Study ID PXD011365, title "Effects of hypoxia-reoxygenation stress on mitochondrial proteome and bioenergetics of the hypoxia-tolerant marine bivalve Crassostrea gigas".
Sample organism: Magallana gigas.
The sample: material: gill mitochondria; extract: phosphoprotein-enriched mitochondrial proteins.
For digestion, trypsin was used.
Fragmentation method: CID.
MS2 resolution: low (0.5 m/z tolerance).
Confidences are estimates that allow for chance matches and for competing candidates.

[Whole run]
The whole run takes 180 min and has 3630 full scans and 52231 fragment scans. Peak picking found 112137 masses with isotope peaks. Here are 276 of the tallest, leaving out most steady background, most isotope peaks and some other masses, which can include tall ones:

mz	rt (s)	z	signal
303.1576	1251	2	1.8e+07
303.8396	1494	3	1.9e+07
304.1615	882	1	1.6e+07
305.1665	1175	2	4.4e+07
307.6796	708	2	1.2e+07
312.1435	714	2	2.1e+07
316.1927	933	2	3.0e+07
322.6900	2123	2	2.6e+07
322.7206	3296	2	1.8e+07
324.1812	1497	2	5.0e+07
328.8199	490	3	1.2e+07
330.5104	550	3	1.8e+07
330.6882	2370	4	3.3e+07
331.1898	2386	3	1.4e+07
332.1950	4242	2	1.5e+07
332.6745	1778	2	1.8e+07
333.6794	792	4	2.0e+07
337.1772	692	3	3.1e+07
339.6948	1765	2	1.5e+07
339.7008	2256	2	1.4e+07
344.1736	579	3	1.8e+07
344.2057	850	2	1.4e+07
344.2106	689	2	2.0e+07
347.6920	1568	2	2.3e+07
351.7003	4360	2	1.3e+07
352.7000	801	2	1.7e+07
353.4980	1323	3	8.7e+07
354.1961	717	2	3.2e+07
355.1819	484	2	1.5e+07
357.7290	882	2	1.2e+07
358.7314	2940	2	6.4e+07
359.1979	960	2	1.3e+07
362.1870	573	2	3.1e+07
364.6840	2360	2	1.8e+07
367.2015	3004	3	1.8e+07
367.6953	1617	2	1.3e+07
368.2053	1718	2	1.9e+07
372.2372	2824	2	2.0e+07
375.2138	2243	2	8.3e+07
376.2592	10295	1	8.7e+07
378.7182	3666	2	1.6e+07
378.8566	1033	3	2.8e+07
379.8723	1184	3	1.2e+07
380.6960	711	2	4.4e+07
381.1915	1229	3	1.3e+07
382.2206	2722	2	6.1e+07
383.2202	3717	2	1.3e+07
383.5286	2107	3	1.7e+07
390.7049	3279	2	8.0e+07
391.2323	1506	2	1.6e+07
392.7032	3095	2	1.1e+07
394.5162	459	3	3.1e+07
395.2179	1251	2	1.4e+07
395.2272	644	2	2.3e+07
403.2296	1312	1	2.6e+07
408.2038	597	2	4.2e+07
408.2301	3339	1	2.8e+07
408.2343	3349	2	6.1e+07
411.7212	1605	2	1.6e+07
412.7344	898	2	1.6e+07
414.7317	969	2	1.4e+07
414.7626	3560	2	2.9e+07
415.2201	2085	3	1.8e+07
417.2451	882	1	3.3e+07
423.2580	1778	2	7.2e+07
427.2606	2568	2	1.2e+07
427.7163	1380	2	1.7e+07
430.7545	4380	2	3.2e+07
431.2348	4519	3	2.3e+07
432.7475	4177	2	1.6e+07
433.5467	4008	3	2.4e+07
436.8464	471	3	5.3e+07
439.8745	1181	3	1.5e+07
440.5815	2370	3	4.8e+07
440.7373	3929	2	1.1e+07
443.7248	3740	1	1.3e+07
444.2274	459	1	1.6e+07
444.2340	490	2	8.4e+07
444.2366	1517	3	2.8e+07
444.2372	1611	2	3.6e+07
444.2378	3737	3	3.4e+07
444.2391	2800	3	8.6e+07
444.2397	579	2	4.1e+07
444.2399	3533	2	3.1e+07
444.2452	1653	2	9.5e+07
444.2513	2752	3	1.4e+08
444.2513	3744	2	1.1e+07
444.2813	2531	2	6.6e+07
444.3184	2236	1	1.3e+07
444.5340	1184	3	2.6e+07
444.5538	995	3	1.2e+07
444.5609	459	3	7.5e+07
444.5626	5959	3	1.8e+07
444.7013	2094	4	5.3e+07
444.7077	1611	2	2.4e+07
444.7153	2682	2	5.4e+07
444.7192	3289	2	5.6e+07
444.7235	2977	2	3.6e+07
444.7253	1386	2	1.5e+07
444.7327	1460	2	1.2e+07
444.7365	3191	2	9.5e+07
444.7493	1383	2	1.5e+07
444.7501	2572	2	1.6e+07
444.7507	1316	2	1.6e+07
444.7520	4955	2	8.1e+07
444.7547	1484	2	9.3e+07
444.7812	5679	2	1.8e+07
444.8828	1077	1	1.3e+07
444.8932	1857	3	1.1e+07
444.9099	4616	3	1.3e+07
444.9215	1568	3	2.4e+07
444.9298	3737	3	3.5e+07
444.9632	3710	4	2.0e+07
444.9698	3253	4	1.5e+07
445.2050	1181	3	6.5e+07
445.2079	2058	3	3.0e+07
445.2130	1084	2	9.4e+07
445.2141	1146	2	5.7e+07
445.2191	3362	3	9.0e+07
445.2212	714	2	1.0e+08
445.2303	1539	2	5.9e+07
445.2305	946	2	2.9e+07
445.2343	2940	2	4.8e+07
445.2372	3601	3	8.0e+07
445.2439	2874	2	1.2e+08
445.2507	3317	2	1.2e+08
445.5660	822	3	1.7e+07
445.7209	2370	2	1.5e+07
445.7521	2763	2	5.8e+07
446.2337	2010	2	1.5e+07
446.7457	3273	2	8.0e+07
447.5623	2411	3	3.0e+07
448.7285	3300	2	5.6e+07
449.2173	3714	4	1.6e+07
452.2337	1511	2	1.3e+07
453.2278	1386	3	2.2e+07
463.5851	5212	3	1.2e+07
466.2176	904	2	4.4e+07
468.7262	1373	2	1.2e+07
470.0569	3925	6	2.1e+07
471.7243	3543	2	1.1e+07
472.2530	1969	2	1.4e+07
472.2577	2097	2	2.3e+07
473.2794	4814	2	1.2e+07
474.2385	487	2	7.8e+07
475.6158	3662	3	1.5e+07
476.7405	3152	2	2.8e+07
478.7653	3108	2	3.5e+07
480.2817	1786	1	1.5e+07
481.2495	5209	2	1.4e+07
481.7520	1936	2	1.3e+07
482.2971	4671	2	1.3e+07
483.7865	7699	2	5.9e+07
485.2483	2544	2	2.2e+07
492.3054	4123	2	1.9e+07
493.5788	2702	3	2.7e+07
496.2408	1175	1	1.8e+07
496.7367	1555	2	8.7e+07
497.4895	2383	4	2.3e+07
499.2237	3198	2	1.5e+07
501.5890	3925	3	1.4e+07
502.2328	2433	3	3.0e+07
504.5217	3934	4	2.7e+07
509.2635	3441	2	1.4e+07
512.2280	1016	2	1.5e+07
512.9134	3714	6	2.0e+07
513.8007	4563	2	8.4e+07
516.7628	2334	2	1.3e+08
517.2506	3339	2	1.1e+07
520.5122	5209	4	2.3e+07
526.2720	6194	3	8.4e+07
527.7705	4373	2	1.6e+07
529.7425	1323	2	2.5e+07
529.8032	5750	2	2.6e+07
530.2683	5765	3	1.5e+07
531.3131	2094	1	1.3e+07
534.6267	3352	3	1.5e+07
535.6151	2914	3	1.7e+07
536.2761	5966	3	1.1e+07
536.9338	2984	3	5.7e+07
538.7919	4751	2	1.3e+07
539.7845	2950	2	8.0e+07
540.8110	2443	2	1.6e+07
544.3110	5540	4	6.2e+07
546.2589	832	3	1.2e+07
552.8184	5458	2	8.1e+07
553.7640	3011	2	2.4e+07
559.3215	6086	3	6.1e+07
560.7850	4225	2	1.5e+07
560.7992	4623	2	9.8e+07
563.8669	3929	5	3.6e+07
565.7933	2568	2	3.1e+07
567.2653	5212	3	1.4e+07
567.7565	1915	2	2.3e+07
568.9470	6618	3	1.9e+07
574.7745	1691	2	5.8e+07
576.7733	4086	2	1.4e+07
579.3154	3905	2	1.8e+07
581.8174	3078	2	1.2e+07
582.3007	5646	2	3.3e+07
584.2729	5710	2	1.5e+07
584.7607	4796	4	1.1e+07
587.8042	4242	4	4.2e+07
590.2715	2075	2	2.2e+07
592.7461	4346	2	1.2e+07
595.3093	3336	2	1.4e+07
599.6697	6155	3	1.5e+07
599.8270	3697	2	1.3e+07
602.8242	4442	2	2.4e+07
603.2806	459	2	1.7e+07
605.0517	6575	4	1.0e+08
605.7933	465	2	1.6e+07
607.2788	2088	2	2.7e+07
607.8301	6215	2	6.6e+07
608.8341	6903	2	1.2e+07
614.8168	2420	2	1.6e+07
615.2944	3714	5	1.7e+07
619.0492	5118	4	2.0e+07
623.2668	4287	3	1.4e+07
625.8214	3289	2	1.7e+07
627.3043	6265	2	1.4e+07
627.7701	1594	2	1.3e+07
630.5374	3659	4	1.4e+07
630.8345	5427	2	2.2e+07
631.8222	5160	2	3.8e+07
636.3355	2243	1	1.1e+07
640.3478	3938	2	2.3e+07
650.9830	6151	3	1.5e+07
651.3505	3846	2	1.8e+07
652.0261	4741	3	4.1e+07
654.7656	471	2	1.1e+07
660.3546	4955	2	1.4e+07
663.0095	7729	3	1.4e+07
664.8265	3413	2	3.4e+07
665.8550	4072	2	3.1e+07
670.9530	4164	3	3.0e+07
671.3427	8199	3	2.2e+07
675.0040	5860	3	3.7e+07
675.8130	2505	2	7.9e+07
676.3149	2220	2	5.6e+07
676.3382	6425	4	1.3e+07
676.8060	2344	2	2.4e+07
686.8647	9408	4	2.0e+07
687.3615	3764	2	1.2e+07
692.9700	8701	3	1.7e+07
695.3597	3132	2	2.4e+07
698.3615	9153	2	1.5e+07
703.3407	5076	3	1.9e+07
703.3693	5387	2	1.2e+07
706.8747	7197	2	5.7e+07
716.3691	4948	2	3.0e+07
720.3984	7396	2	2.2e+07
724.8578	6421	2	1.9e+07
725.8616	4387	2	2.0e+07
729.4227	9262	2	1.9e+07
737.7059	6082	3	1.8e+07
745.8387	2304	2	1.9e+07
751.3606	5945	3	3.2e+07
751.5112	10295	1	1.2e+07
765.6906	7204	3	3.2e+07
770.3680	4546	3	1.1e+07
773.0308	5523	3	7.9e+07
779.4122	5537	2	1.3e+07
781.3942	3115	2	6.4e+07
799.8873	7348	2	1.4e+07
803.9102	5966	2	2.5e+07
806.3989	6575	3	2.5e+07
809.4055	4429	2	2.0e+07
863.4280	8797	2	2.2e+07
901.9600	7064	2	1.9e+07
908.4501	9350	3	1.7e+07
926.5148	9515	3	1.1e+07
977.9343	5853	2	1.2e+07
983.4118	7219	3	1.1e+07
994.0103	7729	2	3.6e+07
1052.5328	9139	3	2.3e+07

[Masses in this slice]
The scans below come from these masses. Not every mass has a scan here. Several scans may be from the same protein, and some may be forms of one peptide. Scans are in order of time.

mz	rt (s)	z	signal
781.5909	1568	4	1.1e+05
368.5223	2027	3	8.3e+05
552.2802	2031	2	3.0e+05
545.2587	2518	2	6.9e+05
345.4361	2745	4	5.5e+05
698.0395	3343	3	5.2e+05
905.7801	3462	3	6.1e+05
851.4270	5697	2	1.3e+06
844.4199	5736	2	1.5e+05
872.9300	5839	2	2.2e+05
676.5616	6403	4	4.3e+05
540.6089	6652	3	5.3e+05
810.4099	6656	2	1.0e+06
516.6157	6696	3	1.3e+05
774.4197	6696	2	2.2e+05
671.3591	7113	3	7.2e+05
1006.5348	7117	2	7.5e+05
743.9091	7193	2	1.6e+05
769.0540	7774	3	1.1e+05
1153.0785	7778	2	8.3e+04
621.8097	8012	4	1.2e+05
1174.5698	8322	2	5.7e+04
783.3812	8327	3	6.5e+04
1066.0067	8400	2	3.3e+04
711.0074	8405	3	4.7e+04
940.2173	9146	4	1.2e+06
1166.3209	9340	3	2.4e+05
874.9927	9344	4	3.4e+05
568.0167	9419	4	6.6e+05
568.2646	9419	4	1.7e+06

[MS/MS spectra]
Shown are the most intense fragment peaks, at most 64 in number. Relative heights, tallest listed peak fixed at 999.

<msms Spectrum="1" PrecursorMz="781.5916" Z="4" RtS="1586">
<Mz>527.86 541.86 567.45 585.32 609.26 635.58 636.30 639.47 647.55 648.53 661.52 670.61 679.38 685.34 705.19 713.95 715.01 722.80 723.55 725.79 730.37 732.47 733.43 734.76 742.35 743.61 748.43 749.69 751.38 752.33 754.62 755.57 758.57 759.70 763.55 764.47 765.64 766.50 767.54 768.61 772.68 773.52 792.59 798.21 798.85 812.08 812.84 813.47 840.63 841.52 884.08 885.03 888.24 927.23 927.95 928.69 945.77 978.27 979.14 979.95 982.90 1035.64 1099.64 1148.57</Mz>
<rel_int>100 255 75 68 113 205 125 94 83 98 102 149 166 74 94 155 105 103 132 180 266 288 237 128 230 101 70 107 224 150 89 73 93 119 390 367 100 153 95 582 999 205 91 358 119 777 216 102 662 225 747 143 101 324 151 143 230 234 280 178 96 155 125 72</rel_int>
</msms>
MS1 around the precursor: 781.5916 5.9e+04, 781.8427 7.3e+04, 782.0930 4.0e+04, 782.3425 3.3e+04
Proposed sequence: unassigned

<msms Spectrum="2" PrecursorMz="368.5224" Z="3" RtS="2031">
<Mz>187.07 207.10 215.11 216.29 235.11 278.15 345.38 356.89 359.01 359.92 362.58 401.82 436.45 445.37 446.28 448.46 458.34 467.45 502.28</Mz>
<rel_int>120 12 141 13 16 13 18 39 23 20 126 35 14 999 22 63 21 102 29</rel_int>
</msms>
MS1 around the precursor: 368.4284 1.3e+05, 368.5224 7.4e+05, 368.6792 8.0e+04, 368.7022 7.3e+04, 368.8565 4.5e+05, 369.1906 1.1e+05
Proposed sequence: DVSLKEPC[Carbamidomethyl]R
Conf.: 0.98
Protein: Mitochondrial-processing peptidase subunit beta (A0A8W8LKQ2, Magallana gigas)
Peak assignments:
445.37: y7++
215.11: b2
362.58: precursor-H2O+++
187.07: a2
401.82: y6++

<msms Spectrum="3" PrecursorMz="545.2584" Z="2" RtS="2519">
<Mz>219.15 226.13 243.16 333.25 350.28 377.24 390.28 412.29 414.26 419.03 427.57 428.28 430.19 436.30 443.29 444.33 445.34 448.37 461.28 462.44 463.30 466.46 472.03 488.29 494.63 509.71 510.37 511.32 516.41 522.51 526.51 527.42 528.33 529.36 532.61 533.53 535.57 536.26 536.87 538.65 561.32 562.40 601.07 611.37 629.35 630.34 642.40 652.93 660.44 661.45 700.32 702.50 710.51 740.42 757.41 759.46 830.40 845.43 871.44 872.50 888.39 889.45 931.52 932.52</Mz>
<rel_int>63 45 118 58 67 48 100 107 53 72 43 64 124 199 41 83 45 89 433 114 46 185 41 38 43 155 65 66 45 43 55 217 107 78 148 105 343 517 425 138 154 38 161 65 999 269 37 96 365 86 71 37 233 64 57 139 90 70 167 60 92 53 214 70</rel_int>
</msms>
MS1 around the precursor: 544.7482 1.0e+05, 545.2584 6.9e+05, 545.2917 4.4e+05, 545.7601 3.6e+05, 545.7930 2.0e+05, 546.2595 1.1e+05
Proposed sequence: FANQPAAHSF
Conf.: 0.99
Protein: Mitochondrial-processing peptidase subunit beta (A0A8W8LKQ2, Magallana gigas)
Peak assignments:
629.35: y6
536.26: precursor-H2O++
461.28: y4 or b4
630.34: y6 13C
436.30: y8++
871.44: y8
390.28: y3
444.33: b4-NH3
700.32: b7
740.42: y7-NH3
219.15: b2
872.50: y8 13C
333.25: b3
757.41: y7

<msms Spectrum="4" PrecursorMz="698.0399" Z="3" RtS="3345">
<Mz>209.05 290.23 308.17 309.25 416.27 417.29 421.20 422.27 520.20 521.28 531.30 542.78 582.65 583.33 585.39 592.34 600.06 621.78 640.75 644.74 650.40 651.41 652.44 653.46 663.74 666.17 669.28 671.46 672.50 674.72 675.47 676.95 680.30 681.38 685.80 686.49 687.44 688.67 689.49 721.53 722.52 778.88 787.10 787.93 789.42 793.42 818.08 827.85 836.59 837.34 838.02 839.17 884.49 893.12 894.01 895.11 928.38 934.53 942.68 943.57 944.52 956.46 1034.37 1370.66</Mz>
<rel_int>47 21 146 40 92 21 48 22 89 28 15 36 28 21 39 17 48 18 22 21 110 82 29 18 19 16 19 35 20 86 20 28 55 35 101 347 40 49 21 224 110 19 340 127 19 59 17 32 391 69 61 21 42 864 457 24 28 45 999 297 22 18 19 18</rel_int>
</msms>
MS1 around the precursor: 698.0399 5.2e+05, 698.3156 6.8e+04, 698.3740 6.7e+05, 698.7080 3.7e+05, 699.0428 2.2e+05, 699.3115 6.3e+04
Proposed sequence: AHVIVMAATNRPNSVDGALR
Conf.: 0.99
Protein: vesicle-fusing ATPase (CGI_10015152, K1PVA1, Magallana gigas)
Peak assignments:
942.68: y18++
893.12: y17++
836.59: y16++
787.10: y15++
721.53: y14++
308.17: b3
650.40: y12++
685.80: y13++
416.27: y4
520.20: b5
674.72: y19+++
793.42: b8
600.06: y11++
421.20: b4
209.05: b2
542.78: y10++
676.95: y13-H2O++
521.28: b5 13C
928.38: y9
417.29: y4 13C
290.23: b3-H2O
1370.66: y13
531.30: y5

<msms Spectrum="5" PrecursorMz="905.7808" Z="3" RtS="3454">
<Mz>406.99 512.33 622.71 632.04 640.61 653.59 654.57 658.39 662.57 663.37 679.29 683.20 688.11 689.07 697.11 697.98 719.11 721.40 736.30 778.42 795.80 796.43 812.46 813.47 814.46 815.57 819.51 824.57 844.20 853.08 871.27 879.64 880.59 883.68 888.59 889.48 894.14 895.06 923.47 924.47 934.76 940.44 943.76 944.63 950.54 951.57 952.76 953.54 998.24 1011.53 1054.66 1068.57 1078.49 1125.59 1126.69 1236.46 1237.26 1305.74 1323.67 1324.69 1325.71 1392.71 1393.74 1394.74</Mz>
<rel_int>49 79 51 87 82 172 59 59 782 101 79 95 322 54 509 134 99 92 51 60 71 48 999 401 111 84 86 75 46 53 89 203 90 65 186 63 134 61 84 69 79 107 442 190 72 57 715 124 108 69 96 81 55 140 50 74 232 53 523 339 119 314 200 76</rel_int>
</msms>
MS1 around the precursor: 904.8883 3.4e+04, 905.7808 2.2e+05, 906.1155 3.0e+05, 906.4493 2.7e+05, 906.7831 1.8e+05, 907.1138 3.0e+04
Proposed sequence: unassigned

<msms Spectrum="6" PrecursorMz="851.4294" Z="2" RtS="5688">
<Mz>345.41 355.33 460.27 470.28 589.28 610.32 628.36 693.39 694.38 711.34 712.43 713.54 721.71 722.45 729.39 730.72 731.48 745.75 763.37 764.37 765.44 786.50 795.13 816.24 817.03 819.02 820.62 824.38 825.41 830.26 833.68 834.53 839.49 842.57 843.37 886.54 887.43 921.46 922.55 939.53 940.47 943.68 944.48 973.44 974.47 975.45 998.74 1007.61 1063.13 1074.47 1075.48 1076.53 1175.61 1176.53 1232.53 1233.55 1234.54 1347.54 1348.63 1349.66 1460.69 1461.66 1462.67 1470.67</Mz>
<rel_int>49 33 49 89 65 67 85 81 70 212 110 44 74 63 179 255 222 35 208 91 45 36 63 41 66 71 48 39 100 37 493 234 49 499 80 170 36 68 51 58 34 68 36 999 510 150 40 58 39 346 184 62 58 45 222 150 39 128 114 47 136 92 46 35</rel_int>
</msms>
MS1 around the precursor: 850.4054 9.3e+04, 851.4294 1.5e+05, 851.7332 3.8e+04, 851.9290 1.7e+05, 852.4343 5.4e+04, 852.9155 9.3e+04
Proposed sequence: LQLDGTTPIC[Propionamide]EDIGR
Conf.: 0.90
Protein: Mitochondrial-processing peptidase subunit beta (A0A8W8LKQ2, Magallana gigas)
Peak assignments:
973.44: y8
974.47: y8 13C
842.57: precursor-H2O++
1074.47: y9
730.72: y13++
1232.53: y11
711.34: b7-H2O
763.37: y6
1075.48: y9 13C
729.39: b7
1233.55: y11 13C
1460.69: y13
1347.54: y12
1348.63: y12 13C
712.43: b7-H2O 13C
1461.66: y13 13C
764.37: y6 13C
470.28: b4
628.36: b6
921.46: b9-H2O
610.32: b6-H2O
589.28: y5
795.13: y14++
939.53: b9
1175.61: y10
460.27: y4
1176.53: y10 13C
1470.67: b13
940.47: b9 13C
355.33: b3

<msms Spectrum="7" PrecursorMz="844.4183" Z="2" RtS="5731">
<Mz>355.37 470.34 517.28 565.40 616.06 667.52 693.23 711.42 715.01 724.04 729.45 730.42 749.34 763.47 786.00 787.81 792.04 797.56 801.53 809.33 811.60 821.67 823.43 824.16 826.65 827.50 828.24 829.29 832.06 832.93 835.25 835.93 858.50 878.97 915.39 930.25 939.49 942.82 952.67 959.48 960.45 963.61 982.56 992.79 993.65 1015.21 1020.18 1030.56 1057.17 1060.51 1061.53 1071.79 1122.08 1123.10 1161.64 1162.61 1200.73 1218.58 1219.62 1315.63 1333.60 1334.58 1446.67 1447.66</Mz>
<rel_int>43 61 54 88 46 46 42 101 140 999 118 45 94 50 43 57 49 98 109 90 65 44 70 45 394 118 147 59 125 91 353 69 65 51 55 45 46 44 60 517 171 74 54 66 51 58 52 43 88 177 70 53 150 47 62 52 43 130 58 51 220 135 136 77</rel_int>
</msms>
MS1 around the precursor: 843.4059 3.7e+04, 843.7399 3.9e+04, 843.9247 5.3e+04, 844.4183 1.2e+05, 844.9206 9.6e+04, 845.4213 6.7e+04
Relative to scan 6, this peptide measures about 14.02 Da lighter. Recurring here: that scan's b3, b4, b7 and b9. Moved by the same mass: that scan's y6 to 749.34, y8 to 959.48, y9 to 1060.51, y10 to 1161.64, y11 to 1218.58.
Proposed sequence: LQLDGTTPIC[Carbamidomethyl]EDIGR
Conf.: 0.99
Protein: Mitochondrial-processing peptidase subunit beta (A0A8W8LKQ2, Magallana gigas)
Peak assignments:
724.04: y13++
959.48: y8
835.25: precursor-H2O++
1333.60: y12
1060.51: y9
960.45: y8 13C
715.01: y13-H2O++
1446.67: y13
1334.58: y12 13C
1218.58: y11
729.45: b7
711.42: b7-H2O
749.34: y6
809.33: b8-NH3
1447.66: y13 13C
1061.53: y9 13C
1161.64: y10
470.34: b4
1219.62: y11 13C
1162.61: y10 13C
939.49: b9
730.42: b7 13C
355.37: b3

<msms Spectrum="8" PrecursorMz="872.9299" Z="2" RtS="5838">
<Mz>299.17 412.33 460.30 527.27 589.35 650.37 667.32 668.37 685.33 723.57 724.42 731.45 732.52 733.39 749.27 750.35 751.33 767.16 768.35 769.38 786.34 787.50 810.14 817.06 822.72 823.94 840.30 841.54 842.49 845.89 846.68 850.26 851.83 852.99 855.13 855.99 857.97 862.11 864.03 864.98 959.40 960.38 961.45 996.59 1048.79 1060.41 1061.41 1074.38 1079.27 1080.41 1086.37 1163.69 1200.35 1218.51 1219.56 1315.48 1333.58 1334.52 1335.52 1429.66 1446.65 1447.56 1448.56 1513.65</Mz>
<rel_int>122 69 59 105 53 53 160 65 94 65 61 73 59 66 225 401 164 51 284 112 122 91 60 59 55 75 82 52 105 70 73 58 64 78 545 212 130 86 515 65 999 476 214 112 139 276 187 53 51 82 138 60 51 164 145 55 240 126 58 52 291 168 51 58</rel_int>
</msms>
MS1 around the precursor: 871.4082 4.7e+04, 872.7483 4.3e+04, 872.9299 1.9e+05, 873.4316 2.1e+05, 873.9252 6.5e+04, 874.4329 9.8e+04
Relative to scan 7, this peptide measures about 57.02 Da heavier. The peaks in common include scan 7's y6, y8, y9, y11, y12 and y13. Moved by the same mass: that scan's b3 to 412.33, b4 to 527.27, b7 to 786.34, b9 to 996.59.
Proposed sequence: [Carbamidomethyl]-LQLDGTTPIC[Carbamidomethyl]EDIGR
Conf.: 0.80
Protein: Mitochondrial-processing peptidase subunit beta (A0A8W8LKQ2, Magallana gigas), if the peptide is right
Peak assignments:
959.40: y8
864.03: precursor-H2O++
960.38: y8 13C
1446.65: y13
768.35: b7-H2O
1060.41: y9
1333.58: y12
749.27: y6
1061.41: y9 13C
1447.56: y13 13C
1218.51: y11
667.32: b6-H2O
1219.56: y11 13C
1334.52: y12 13C
299.17: b2
786.34: b7
769.38: b7-H2O 13C
996.59: b9
527.27: b4
685.33: b6
412.33: b3
460.30: y4
1513.65: b13
1315.48: y12-H2O
589.35: y5
1429.66: y13-NH3

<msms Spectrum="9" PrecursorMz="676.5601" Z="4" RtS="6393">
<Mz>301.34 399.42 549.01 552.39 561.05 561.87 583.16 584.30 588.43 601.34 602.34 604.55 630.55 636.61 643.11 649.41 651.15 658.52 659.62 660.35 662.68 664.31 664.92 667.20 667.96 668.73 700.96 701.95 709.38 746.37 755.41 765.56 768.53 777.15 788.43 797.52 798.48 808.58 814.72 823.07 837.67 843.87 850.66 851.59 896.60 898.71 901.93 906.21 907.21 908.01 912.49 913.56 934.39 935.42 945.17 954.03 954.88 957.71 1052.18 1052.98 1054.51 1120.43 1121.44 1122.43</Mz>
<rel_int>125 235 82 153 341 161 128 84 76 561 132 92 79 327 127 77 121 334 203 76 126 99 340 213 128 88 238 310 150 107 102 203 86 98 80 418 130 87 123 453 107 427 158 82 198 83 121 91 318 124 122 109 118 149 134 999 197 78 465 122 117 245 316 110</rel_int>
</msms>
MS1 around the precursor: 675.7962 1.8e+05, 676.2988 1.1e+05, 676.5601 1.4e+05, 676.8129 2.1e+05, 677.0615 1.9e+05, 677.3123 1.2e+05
Proposed sequence: ERDKDPNADMEVEDFDPVPEISR
Conf.: 0.99
Protein: vesicle-fusing ATPase (CGI_10015152, K1PVA1, Magallana gigas)
Peak assignments:
954.03: b16++
601.34: y5
1052.18: b18++
823.07: b14++
843.87: b22+++
797.52: y7
636.61: b16+++
701.95: y12++
700.96: b12++
399.42: y7++
765.56: b13++
896.60: b15++
602.34: y5 13C
798.48: y7 13C
301.34: y5++
912.49: y8
651.15: b11++
768.53: y20+++

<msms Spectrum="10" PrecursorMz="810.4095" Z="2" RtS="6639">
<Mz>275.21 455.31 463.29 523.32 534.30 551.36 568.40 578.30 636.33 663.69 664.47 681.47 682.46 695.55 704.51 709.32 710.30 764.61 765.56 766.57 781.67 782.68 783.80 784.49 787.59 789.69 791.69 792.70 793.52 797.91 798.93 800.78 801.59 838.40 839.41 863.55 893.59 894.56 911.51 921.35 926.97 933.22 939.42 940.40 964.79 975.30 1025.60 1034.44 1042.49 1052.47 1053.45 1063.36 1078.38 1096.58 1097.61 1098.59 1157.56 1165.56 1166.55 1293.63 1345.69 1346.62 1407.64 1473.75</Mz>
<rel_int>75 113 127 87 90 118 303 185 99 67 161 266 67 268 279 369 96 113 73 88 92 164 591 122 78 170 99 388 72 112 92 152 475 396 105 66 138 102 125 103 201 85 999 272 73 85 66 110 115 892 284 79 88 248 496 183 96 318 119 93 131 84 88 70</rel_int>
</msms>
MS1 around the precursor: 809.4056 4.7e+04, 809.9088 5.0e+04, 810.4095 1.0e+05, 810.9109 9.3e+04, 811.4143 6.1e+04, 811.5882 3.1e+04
Proposed sequence: VINQLLTEMDGMGAK
Conf.: 0.99
Protein: vesicle-fusing ATPase (CGI_10015152, K1PVA1, Magallana gigas)
Peak assignments:
939.42: y9
1052.47: y10
801.59: precursor-H2O++
838.40: y8
709.32: y7
1165.56: y11
568.40: b5
1053.45: y10 13C
704.51: y13++
940.40: y9 13C
695.55: y13-H2O++
681.47: b6
578.30: y6
664.47: b6-NH3
893.59: b8-H2O
1345.69: b12
463.29: y5
911.51: b8
1166.55: y11 13C
551.36: b5-NH3
1042.49: b9
455.31: b4
839.41: y8 13C
1157.56: b10
710.30: y7 13C
1293.63: y12
1407.64: y13
1346.62: b12 13C
275.21: y3
1473.75: b14
682.46: b6 13C
1025.60: b9-NH3

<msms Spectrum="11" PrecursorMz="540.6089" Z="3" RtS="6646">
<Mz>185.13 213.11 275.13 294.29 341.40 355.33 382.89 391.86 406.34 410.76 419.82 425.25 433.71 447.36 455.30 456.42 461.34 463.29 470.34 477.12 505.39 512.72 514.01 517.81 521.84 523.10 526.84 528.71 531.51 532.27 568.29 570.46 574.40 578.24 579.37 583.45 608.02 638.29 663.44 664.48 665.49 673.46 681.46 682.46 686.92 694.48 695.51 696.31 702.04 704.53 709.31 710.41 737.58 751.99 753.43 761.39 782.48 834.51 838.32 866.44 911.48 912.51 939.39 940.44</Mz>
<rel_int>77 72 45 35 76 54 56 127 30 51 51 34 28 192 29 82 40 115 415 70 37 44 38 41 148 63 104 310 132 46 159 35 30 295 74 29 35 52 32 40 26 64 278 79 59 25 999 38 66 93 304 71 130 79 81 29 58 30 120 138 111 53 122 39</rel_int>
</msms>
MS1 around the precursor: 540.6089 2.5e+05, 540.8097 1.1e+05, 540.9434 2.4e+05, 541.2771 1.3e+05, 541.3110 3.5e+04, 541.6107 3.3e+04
Same neutral mass as scan 10, at another charge and at about the same time. Recurring here: that scan's b8, y3, y5, y6, y7, y8, y9 and y13++.
Proposed sequence: VINQLLTEMDGMGAK
Conf.: 0.99
Protein: vesicle-fusing ATPase (CGI_10015152, K1PVA1, Magallana gigas)
Peak assignments:
695.51: y13-H2O++
470.34: y9++
709.31: y7
578.24: y6
681.46: b6
447.36: b8-H2O++
568.29: b5
521.84: b9++
737.58: b14++
391.86: b7++
939.39: y9
838.32: y8
463.29: y5
911.48: b8
526.84: y10++
704.53: y13++
456.42: b8++
682.46: b6 13C
185.13: a2
213.11: b2
710.41: y7 13C
673.46: b12++
782.48: b7
355.33: y7++
912.51: b8 13C
419.82: y8++
275.13: y3
940.44: y9 13C
663.44: b6-H2O
406.34: y4
583.45: y11++
455.30: b4

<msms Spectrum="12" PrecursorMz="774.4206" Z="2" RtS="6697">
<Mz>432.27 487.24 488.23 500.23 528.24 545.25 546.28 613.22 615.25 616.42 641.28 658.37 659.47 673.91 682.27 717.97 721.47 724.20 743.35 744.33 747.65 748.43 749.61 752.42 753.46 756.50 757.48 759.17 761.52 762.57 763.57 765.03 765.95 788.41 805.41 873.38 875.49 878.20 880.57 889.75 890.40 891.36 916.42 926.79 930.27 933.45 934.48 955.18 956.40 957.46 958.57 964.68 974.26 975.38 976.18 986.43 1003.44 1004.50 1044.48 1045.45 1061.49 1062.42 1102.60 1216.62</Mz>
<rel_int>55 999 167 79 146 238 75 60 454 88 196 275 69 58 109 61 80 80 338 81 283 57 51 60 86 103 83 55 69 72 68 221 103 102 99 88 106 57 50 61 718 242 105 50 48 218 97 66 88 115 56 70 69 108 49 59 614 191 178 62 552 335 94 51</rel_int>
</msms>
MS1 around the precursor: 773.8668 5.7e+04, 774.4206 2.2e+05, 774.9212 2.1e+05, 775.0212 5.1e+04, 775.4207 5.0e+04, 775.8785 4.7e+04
Proposed sequence: LAFNVIFQQPSQR
Conf.: 0.99
Protein: Protein FAM73B (A0A8W8KT91, Magallana gigas)
Peak assignments:
487.24: y4
890.40: y7
1003.44: y8
1061.49: b9
615.25: y5
743.35: y6
1062.42: b9 13C
658.37: b6
891.36: y7 13C
545.25: b5
933.45: b8
641.28: b6-NH3
1004.50: y8 13C
1044.48: b9-NH3
488.23: y4 13C
528.24: b5-NH3
682.27: y11++
916.42: b8-NH3
788.41: b7-NH3
805.41: b7
934.48: b8 13C
1102.60: y9
873.38: y7-NH3
616.42: y5 13C
744.33: y6 13C
546.28: b5 13C
659.47: b6 13C
1045.45: b9-NH3 13C
717.97: y12++
986.43: y8-NH3
1216.62: y10

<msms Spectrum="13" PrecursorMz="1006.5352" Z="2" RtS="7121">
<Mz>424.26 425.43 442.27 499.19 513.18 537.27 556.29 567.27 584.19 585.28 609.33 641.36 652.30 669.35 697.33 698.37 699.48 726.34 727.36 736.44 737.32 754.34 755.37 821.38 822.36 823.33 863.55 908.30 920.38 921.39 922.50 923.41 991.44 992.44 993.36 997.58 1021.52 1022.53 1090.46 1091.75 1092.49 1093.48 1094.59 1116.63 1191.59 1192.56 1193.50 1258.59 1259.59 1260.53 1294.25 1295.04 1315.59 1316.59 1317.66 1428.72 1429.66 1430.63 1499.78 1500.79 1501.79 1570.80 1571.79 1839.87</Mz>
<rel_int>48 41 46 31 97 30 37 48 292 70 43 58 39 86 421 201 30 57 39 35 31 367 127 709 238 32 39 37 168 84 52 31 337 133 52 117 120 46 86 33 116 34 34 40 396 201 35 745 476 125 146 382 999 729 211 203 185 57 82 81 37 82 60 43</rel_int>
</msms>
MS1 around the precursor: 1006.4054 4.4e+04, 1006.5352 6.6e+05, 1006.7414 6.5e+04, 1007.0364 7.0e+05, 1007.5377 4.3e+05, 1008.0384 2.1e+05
Proposed sequence: C[Carbamidomethyl]PALAAIGPAVAVPDYASLR
Conf.: 0.99
Protein: Mitochondrial-processing peptidase subunit beta (A0A8W8LKQ2, Magallana gigas)
Peak assignments:
1315.59: y13
1258.59: y12
1316.59: y13 13C
821.38: y7
1259.59: y12 13C
697.33: b7
1191.59: b13
754.34: b8
991.44: y9
584.19: b6
822.36: y7 13C
1428.72: y14
1192.56: b13 13C
698.37: b7 13C
1429.66: y14 13C
920.38: y8
992.44: y9 13C
755.37: b8 13C
1021.52: b11
997.58: precursor-H2O++
1092.49: b12
513.18: b5
1090.46: y10
669.35: a7
921.39: y8 13C
1570.80: y16
1499.78: y15
1500.79: y15 13C
585.28: b6 13C
1571.79: y16 13C
726.34: a8
424.26: b4-H2O
442.27: b4
1022.53: b11 13C
609.33: y5
556.29: a6
736.44: b8-H2O
1093.48: b12 13C

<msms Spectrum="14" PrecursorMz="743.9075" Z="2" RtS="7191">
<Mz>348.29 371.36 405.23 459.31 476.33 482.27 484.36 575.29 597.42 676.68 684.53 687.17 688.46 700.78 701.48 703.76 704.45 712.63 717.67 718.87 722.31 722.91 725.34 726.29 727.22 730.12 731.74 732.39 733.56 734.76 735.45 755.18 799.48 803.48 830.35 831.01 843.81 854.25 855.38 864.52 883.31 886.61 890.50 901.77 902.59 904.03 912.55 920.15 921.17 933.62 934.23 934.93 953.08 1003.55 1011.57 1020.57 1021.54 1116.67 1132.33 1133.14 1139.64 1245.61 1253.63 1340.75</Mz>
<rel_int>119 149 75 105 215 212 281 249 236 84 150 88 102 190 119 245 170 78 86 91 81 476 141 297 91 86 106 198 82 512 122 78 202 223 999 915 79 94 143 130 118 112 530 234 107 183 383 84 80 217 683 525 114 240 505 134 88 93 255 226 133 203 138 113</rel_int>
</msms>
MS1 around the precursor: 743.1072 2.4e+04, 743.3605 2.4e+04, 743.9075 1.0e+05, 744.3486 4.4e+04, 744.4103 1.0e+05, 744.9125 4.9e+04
Proposed sequence: [Carbamidomethyl]-AIEILSDIVQNSK
Conf.: 0.75
Protein: Mitochondrial-processing peptidase subunit beta (A0A8W8LKQ2, Magallana gigas), if the peptide is right
Peak assignments:
890.50: y8
734.76: precursor-H2O++
1011.57: b9
912.55: b8
484.36: b4
575.29: y5
1003.55: y9
597.42: b5
803.48: y7
476.33: y4
1245.61: y11
799.48: b7
684.53: b6
371.36: b3
1253.63: b11
1139.64: b10
348.29: y3
1340.75: b12
688.46: y6
1116.67: y10

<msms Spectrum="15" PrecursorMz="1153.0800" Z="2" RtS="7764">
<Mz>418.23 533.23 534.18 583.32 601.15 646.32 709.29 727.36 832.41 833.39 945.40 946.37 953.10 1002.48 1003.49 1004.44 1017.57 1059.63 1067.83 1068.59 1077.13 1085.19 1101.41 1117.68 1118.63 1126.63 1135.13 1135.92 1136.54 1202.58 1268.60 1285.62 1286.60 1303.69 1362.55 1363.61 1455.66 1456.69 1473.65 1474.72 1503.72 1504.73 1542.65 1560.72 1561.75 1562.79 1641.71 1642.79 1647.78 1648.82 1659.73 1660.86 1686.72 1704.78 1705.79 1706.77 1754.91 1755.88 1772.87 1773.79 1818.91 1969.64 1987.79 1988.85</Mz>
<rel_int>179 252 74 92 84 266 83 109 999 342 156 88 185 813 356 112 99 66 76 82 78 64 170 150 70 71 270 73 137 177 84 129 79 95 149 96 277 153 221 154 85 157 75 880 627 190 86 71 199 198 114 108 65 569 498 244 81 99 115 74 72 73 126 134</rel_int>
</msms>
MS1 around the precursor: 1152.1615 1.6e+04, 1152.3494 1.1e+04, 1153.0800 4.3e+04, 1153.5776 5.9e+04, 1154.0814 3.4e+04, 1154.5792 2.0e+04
Proposed sequence: VATESIGSPTC[Carbamidomethyl]TVGLWIDVGSR
Conf.: 0.99
Protein: Mitochondrial-processing peptidase subunit beta (A0A8W8LKQ2, Magallana gigas)
Peak assignments:
832.41: y7
1560.72: y14
1002.48: y9
1561.75: y14 13C
1704.78: y16
1705.79: y16 13C
1003.49: y9 13C
833.39: y7 13C
1455.66: b15-H2O
646.32: y6
533.23: y5
1473.65: b15
1647.78: y15
1648.82: y15 13C
953.10: y18++
418.23: y4
1202.58: y11
1101.41: y10
945.40: y8
1474.72: b15 13C
1456.69: b15-H2O 13C
1362.55: y12
1285.62: b13-H2O
1772.87: b17
1659.73: b16
727.36: b8-H2O
1660.86: b16 13C
1017.57: y19++
1363.61: y12 13C
1303.69: b13
583.32: b6-H2O
946.37: y8 13C
1641.71: b16-H2O
601.15: b6
1754.91: b17-H2O
1286.60: b13-H2O 13C
1067.83: y20++
1542.65: y14-H2O
1773.79: b17 13C
534.18: y5 13C
1642.79: b16-H2O 13C
1686.72: y16-H2O

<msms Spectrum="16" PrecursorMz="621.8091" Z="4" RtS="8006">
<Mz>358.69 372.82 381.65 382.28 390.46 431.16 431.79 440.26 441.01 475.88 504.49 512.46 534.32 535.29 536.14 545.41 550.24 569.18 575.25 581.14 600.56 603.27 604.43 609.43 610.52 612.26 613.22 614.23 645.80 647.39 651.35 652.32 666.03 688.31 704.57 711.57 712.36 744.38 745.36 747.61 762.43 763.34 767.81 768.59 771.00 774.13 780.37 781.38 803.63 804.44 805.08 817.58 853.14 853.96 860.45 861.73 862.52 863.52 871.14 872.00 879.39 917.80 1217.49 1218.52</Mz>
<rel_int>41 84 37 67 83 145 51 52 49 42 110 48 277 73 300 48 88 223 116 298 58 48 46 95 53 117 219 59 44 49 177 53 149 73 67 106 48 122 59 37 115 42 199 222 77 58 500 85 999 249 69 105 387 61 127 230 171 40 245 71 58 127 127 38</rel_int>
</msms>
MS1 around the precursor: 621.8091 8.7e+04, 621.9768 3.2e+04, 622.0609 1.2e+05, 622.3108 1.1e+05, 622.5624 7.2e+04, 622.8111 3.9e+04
Proposed sequence: IRDDLMPLC[Carbamidomethyl]HVALAVETC[Carbamidomethyl]GWK
Conf.: 0.90
Protein: Mitochondrial-processing peptidase subunit beta (A0A8W8LKQ2, Magallana gigas)
Peak assignments:
803.63: b14++
780.37: y6
853.14: b15++
536.14: b14+++
581.14: y15+++
871.14: y15++
569.18: b15+++
613.22: b5
767.81: b13++
651.35: y5
917.80: b16++
744.38: b6
612.26: b16+++
762.43: y6-H2O
711.57: b12++
550.24: y4
781.38: y6 13C
372.82: b6++
614.23: b5 13C
745.36: b6 13C
879.39: y7
652.32: y5 13C
440.26: y7++
475.88: y8++

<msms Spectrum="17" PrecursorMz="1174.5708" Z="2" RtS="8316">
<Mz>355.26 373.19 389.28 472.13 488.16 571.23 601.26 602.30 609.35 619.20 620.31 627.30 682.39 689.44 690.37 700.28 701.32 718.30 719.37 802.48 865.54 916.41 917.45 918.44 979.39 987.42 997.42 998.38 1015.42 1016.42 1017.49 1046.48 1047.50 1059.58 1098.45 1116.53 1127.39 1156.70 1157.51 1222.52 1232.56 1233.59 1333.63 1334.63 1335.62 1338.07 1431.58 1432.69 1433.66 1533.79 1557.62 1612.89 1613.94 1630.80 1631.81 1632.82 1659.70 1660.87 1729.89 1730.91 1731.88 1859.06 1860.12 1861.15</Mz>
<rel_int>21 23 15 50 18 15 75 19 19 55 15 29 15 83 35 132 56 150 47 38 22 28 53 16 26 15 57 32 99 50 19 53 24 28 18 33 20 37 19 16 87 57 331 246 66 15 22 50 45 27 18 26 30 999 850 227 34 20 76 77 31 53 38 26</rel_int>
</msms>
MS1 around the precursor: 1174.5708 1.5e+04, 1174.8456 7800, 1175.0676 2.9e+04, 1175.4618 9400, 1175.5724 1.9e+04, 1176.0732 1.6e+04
Proposed sequence: ETC[Carbamidomethyl]VEVPTVTWEDIGGLESVK
Conf.: 0.99
Protein: vesicle-fusing ATPase (CGI_10015152, K1PVA1, Magallana gigas)
Peak assignments:
1630.80: y15
1631.81: y15 13C
1333.63: y12
1334.63: y12 13C
718.30: b6
700.28: b6-H2O
1015.42: b9
1232.56: y11
689.44: y7
1730.91: y16 13C
1729.89: y16
601.26: b5-H2O
1233.59: y11 13C
997.42: b9-H2O
701.32: b6-H2O 13C
619.20: b5
1046.48: y10
917.45: y9
472.13: b4-H2O
1432.69: y13
1016.42: b9 13C
719.37: b6 13C
1433.66: y13 13C
802.48: y8
1659.70: b14
1116.53: b10
916.41: b8
1059.58: y19++
1533.79: y14
1612.89: y15-H2O
979.39: y18++
1047.50: y10 13C
373.19: b3-H2O
1431.58: b12
865.54: y16++
1660.87: b14 13C
602.30: b5-H2O 13C
1098.45: b10-H2O
918.44: y9 13C
620.31: b5 13C

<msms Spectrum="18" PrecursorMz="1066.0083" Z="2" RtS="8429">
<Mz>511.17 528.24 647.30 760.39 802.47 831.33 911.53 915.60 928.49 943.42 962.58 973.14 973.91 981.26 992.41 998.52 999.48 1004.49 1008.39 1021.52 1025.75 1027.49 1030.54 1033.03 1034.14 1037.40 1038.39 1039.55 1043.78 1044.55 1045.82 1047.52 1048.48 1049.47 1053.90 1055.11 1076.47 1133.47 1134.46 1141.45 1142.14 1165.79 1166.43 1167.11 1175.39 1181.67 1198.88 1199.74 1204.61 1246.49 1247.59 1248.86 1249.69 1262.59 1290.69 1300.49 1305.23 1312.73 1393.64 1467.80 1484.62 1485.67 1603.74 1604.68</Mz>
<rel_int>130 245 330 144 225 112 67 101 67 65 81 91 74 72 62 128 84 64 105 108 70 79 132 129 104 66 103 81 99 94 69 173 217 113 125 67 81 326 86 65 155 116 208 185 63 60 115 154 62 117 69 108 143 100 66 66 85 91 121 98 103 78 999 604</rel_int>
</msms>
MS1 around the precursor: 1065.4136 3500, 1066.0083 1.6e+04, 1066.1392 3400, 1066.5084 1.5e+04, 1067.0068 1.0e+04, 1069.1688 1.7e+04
Proposed sequence: NADNIPLM[Oxidation]IGNMAIGNWDR
Conf.: 0.99
Protein: Mitochondrial-processing peptidase subunit beta (A0A8W8LKQ2, Magallana gigas)
Peak assignments:
1603.74: y14
1604.68: y14 13C
647.30: y5
1133.47: y10
528.24: b5
802.47: y14++
760.39: y6
511.17: b5-NH3
998.52: b9
1393.64: y12
1246.49: y11
831.33: y7
1484.62: b14
1038.39: b10-NH3
1134.46: y10 13C
999.48: b9 13C
1076.47: y9
962.58: y8
1039.55: b10-NH3 13C
1027.49: a10
1485.67: b14 13C
1247.59: y11 13C
1300.49: b12
1037.40: b10-H2O

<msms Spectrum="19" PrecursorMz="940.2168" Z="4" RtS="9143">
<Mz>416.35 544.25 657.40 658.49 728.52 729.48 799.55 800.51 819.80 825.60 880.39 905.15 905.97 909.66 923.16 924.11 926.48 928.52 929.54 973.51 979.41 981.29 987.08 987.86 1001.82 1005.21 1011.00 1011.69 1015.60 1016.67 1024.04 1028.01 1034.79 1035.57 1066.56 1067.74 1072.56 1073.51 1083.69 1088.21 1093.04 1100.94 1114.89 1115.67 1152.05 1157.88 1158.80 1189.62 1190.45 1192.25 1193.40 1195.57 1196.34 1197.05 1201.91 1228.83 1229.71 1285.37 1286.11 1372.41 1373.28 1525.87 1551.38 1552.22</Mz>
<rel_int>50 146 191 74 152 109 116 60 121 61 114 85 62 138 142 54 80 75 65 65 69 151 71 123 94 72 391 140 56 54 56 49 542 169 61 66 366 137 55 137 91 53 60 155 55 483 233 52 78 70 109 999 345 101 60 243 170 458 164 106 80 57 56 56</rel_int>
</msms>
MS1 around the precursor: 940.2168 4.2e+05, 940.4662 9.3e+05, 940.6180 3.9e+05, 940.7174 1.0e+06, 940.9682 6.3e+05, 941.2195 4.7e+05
Proposed sequence: LADDVDLEQVAQETHGHVGADLAALC[Propionamide]SEAALQQIR
Conf.: 0.75
Protein: vesicle-fusing ATPase (CGI_10015152, K1PVA1, Magallana gigas), if the peptide is right
Peak assignments:
1195.57: b34+++
1034.79: b30+++ or b20-H2O++
1157.88: b22++ or b33+++
1285.37: b25++
1011.00: b29+++
1072.56: b31+++
1228.83: b24++
657.40: y5
728.52: y6
544.25: y4
819.80: b24+++
799.55: y7
1193.40: b23++
1372.41: b26++
928.52: y8
658.49: y5 13C
979.41: b18++
800.51: y7 13C
1015.60: y9
1551.38: b30++
1100.94: b21++
1189.62: y10
416.35: y3

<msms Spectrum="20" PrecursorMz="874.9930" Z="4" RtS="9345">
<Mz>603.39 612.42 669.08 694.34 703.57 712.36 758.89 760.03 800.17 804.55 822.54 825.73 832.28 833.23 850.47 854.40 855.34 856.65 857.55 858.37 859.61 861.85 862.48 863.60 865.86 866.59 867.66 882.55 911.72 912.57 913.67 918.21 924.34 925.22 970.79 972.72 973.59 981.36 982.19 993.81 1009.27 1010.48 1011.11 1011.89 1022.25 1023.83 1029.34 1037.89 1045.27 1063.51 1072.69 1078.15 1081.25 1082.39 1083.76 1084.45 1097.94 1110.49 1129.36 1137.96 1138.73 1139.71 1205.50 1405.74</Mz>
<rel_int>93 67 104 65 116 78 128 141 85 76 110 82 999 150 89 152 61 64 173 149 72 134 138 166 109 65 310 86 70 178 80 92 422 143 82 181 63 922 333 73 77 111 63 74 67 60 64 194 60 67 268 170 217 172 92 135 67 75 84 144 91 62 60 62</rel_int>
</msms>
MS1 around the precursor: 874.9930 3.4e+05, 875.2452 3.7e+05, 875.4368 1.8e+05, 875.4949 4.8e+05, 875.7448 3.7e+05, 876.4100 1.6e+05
Proposed sequence: TFTTDDLSQTLLSLNLAPSAVLIAVPGKPSVISK
Conf.: 0.90
Protein: UBX domain-containing protein 4 (CGI_10016556, K1R5U8, Magallana gigas)
Peak assignments:
832.28: y17++
981.36: y20++
924.34: y19++
867.66: y18++
1081.25: y22++
1037.89: y21++
912.57: y9
1137.96: y23++
1010.48: b19++ or y30-H2O+++
1083.76: y32+++
918.21: b17++
913.67: y9 13C
1009.27: b9
1110.49: b10
1405.74: b13-H2O
1205.50: b11-H2O

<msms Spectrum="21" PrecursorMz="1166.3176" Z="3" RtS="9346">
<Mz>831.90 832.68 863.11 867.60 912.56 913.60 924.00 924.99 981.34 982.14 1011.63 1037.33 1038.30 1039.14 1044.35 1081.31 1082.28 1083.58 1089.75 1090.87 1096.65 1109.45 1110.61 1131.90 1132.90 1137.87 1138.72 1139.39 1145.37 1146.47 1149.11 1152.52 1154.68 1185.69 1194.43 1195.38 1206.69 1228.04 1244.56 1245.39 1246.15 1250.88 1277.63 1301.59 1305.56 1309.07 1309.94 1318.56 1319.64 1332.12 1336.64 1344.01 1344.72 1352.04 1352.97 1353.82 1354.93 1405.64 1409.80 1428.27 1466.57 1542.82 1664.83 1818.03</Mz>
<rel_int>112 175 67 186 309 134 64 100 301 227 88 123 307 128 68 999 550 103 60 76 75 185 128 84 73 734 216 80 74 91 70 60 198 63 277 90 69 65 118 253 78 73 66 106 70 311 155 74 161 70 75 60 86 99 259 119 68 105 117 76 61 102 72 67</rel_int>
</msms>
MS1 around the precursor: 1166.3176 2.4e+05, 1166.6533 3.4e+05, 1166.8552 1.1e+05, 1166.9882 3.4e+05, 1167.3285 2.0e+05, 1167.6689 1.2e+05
The same neutral mass as scan 20, in a different charge state and at about the same time. The peaks in common include scan 20's y9, y17++, y18++, y19++, y20++, y22++ and y23++.
Proposed sequence: TFTTDDLSQTLLSLNLAPSAVLIAVPGKPSVISK
Conf.: 0.90
Protein: UBX domain-containing protein 4 (CGI_10016556, K1R5U8, Magallana gigas)
Peak assignments:
1081.31: y22++
1137.87: y23++
1309.07: y26++ or y13
912.56: y9
981.34: y20++
1194.43: y24++
867.60: y18++
1319.64: b12-NH3
913.60: y9 13C
831.90: y17++
1405.64: b13-H2O
1011.63: y10
1336.64: b12
1206.69: b11-NH3
1818.03: b17-NH3
924.00: y19++
1466.57: y29++

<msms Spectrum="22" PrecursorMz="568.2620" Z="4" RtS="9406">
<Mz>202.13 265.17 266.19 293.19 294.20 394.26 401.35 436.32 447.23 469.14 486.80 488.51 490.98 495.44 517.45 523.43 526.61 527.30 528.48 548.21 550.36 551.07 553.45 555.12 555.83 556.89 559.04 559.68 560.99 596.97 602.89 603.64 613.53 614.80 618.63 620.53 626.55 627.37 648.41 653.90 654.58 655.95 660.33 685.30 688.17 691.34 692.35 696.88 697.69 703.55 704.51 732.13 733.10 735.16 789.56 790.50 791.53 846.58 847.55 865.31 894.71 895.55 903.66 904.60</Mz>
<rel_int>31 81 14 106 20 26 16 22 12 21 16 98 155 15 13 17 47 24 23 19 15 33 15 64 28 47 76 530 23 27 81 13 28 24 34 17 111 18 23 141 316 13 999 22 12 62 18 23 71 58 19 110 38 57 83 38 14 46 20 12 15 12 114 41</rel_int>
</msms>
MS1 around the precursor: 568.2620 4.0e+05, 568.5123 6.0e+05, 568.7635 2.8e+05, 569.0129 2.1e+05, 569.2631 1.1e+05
Proposed sequence: YETANNN[Deamidated]GVAHFLEHMFFK
Conf.: 0.85
Protein: Mitochondrial-processing peptidase subunit beta (A0A8W8LKQ2, Magallana gigas)
Peak assignments:
660.33: b12++ or y17+++
653.90: y10++
903.66: y15++
626.55: y16+++
732.13: y12++
293.19: b2
488.51: y12+++
789.56: y13++
265.17: a2
602.89: y15+++
691.34: y5-H2O
703.55: y11++
846.58: y14++
394.26: b3
692.35: y5-H2O 13C

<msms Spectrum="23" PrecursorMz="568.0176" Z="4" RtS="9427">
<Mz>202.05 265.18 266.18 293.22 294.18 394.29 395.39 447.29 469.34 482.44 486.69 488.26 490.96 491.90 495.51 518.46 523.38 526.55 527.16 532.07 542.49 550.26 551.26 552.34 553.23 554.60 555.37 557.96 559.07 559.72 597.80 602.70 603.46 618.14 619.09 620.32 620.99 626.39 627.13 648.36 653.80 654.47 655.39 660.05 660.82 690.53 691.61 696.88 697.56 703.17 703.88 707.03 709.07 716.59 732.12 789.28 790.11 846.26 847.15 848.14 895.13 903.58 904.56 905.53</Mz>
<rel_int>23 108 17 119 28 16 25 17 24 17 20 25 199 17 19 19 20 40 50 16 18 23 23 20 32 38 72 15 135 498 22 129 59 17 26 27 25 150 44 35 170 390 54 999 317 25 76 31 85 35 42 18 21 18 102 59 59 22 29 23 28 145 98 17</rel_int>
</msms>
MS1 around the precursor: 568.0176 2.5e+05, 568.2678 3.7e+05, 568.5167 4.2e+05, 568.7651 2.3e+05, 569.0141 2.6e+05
Relative to scan 22, this peptide measures about 0.98 Da lighter. Recurring here: scan 22's b2, y12++, y15+++ and y16+++.
Proposed sequence: YETANNNGVAHFLEHMFFK
Conf.: 0.99
Protein: Mitochondrial-processing peptidase subunit beta (A0A8W8LKQ2, Magallana gigas)
Peak assignments:
660.05: b12++ or y17+++
626.39: y16+++
602.70: y15+++
293.22: b2
265.18: a2
732.12: y12++

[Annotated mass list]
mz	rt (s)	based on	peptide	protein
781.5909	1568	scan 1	no label	-
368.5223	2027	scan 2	DVSLKEPC[Carbamidomethyl]R	Mitochondrial-processing peptidase subunit beta (A0A8W8LKQ2)
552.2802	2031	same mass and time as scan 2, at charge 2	DVSLKEPC[Carbamidomethyl]R	Mitochondrial-processing peptidase subunit beta (A0A8W8LKQ2)
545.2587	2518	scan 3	FANQPAAHSF	Mitochondrial-processing peptidase subunit beta (A0A8W8LKQ2)
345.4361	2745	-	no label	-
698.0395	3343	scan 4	AHVIVMAATNRPNSVDGALR	vesicle-fusing ATPase (K1PVA1)
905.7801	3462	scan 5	no label	-
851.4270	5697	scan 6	LQLDGTTPIC[Propionamide]EDIGR	Mitochondrial-processing peptidase subunit beta (A0A8W8LKQ2)
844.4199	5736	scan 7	LQLDGTTPIC[Carbamidomethyl]EDIGR	Mitochondrial-processing peptidase subunit beta (A0A8W8LKQ2)
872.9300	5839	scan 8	[Carbamidomethyl]-LQLDGTTPIC[Carbamidomethyl]EDIGR (uncertain)	Mitochondrial-processing peptidase subunit beta (A0A8W8LKQ2), if the peptide is right
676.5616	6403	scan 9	ERDKDPNADMEVEDFDPVPEISR	vesicle-fusing ATPase (K1PVA1)
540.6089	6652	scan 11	VINQLLTEMDGMGAK	vesicle-fusing ATPase (K1PVA1)
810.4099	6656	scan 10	VINQLLTEMDGMGAK	vesicle-fusing ATPase (K1PVA1)
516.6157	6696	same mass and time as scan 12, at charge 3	LAFNVIFQQPSQR	Protein FAM73B (A0A8W8KT91)
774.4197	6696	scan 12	LAFNVIFQQPSQR	Protein FAM73B (A0A8W8KT91)
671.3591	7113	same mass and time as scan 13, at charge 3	C[Carbamidomethyl]PALAAIGPAVAVPDYASLR	Mitochondrial-processing peptidase subunit beta (A0A8W8LKQ2)
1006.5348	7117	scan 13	C[Carbamidomethyl]PALAAIGPAVAVPDYASLR	Mitochondrial-processing peptidase subunit beta (A0A8W8LKQ2)
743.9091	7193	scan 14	[Carbamidomethyl]-AIEILSDIVQNSK (uncertain)	Mitochondrial-processing peptidase subunit beta (A0A8W8LKQ2), if the peptide is right
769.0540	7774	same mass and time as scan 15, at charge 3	VATESIGSPTC[Carbamidomethyl]TVGLWIDVGSR	Mitochondrial-processing peptidase subunit beta (A0A8W8LKQ2)
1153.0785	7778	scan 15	VATESIGSPTC[Carbamidomethyl]TVGLWIDVGSR	Mitochondrial-processing peptidase subunit beta (A0A8W8LKQ2)
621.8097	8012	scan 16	IRDDLMPLC[Carbamidomethyl]HVALAVETC[Carbamidomethyl]GWK	Mitochondrial-processing peptidase subunit beta (A0A8W8LKQ2)
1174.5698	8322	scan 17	ETC[Carbamidomethyl]VEVPTVTWEDIGGLESVK	vesicle-fusing ATPase (K1PVA1)
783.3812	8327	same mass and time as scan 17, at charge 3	ETC[Carbamidomethyl]VEVPTVTWEDIGGLESVK	vesicle-fusing ATPase (K1PVA1)
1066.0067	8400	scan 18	NADNIPLM[Oxidation]IGNMAIGNWDR	Mitochondrial-processing peptidase subunit beta (A0A8W8LKQ2)
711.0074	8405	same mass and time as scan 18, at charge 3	NADNIPLM[Oxidation]IGNMAIGNWDR	Mitochondrial-processing peptidase subunit beta (A0A8W8LKQ2)
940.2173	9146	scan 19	LADDVDLEQVAQETHGHVGADLAALC[Propionamide]SEAALQQIR (uncertain)	vesicle-fusing ATPase (K1PVA1), if the peptide is right
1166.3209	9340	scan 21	TFTTDDLSQTLLSLNLAPSAVLIAVPGKPSVISK	UBX domain-containing protein 4 (K1R5U8)
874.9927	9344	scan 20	TFTTDDLSQTLLSLNLAPSAVLIAVPGKPSVISK	UBX domain-containing protein 4 (K1R5U8)
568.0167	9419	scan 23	YETANNNGVAHFLEHMFFK	Mitochondrial-processing peptidase subunit beta (A0A8W8LKQ2)
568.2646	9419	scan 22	YETANNN[Deamidated]GVAHFLEHMFFK	Mitochondrial-processing peptidase subunit beta (A0A8W8LKQ2)

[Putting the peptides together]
- Scans 2, 3, 6, 7, 13, 15, 16, 18, 22 and 23: 8 peptides of Mitochondrial-processing peptidase subunit beta (A0A8W8LKQ2, Magallana gigas). These scans cover residues 54-94, 259-267, 275-314, 330-339, 399-413 and 451-470 of its 478 residues. Scans 8 and 14 may belong here too.
- Scans 4, 9, 10, 11 and 17: 4 peptides of vesicle-fusing ATPase (CGI_10015152, K1PVA1, Magallana gigas). These scans cover residues 336-355, 463-483, 597-611 and 709-731 of its 799 residues. Scan 19 may belong here too.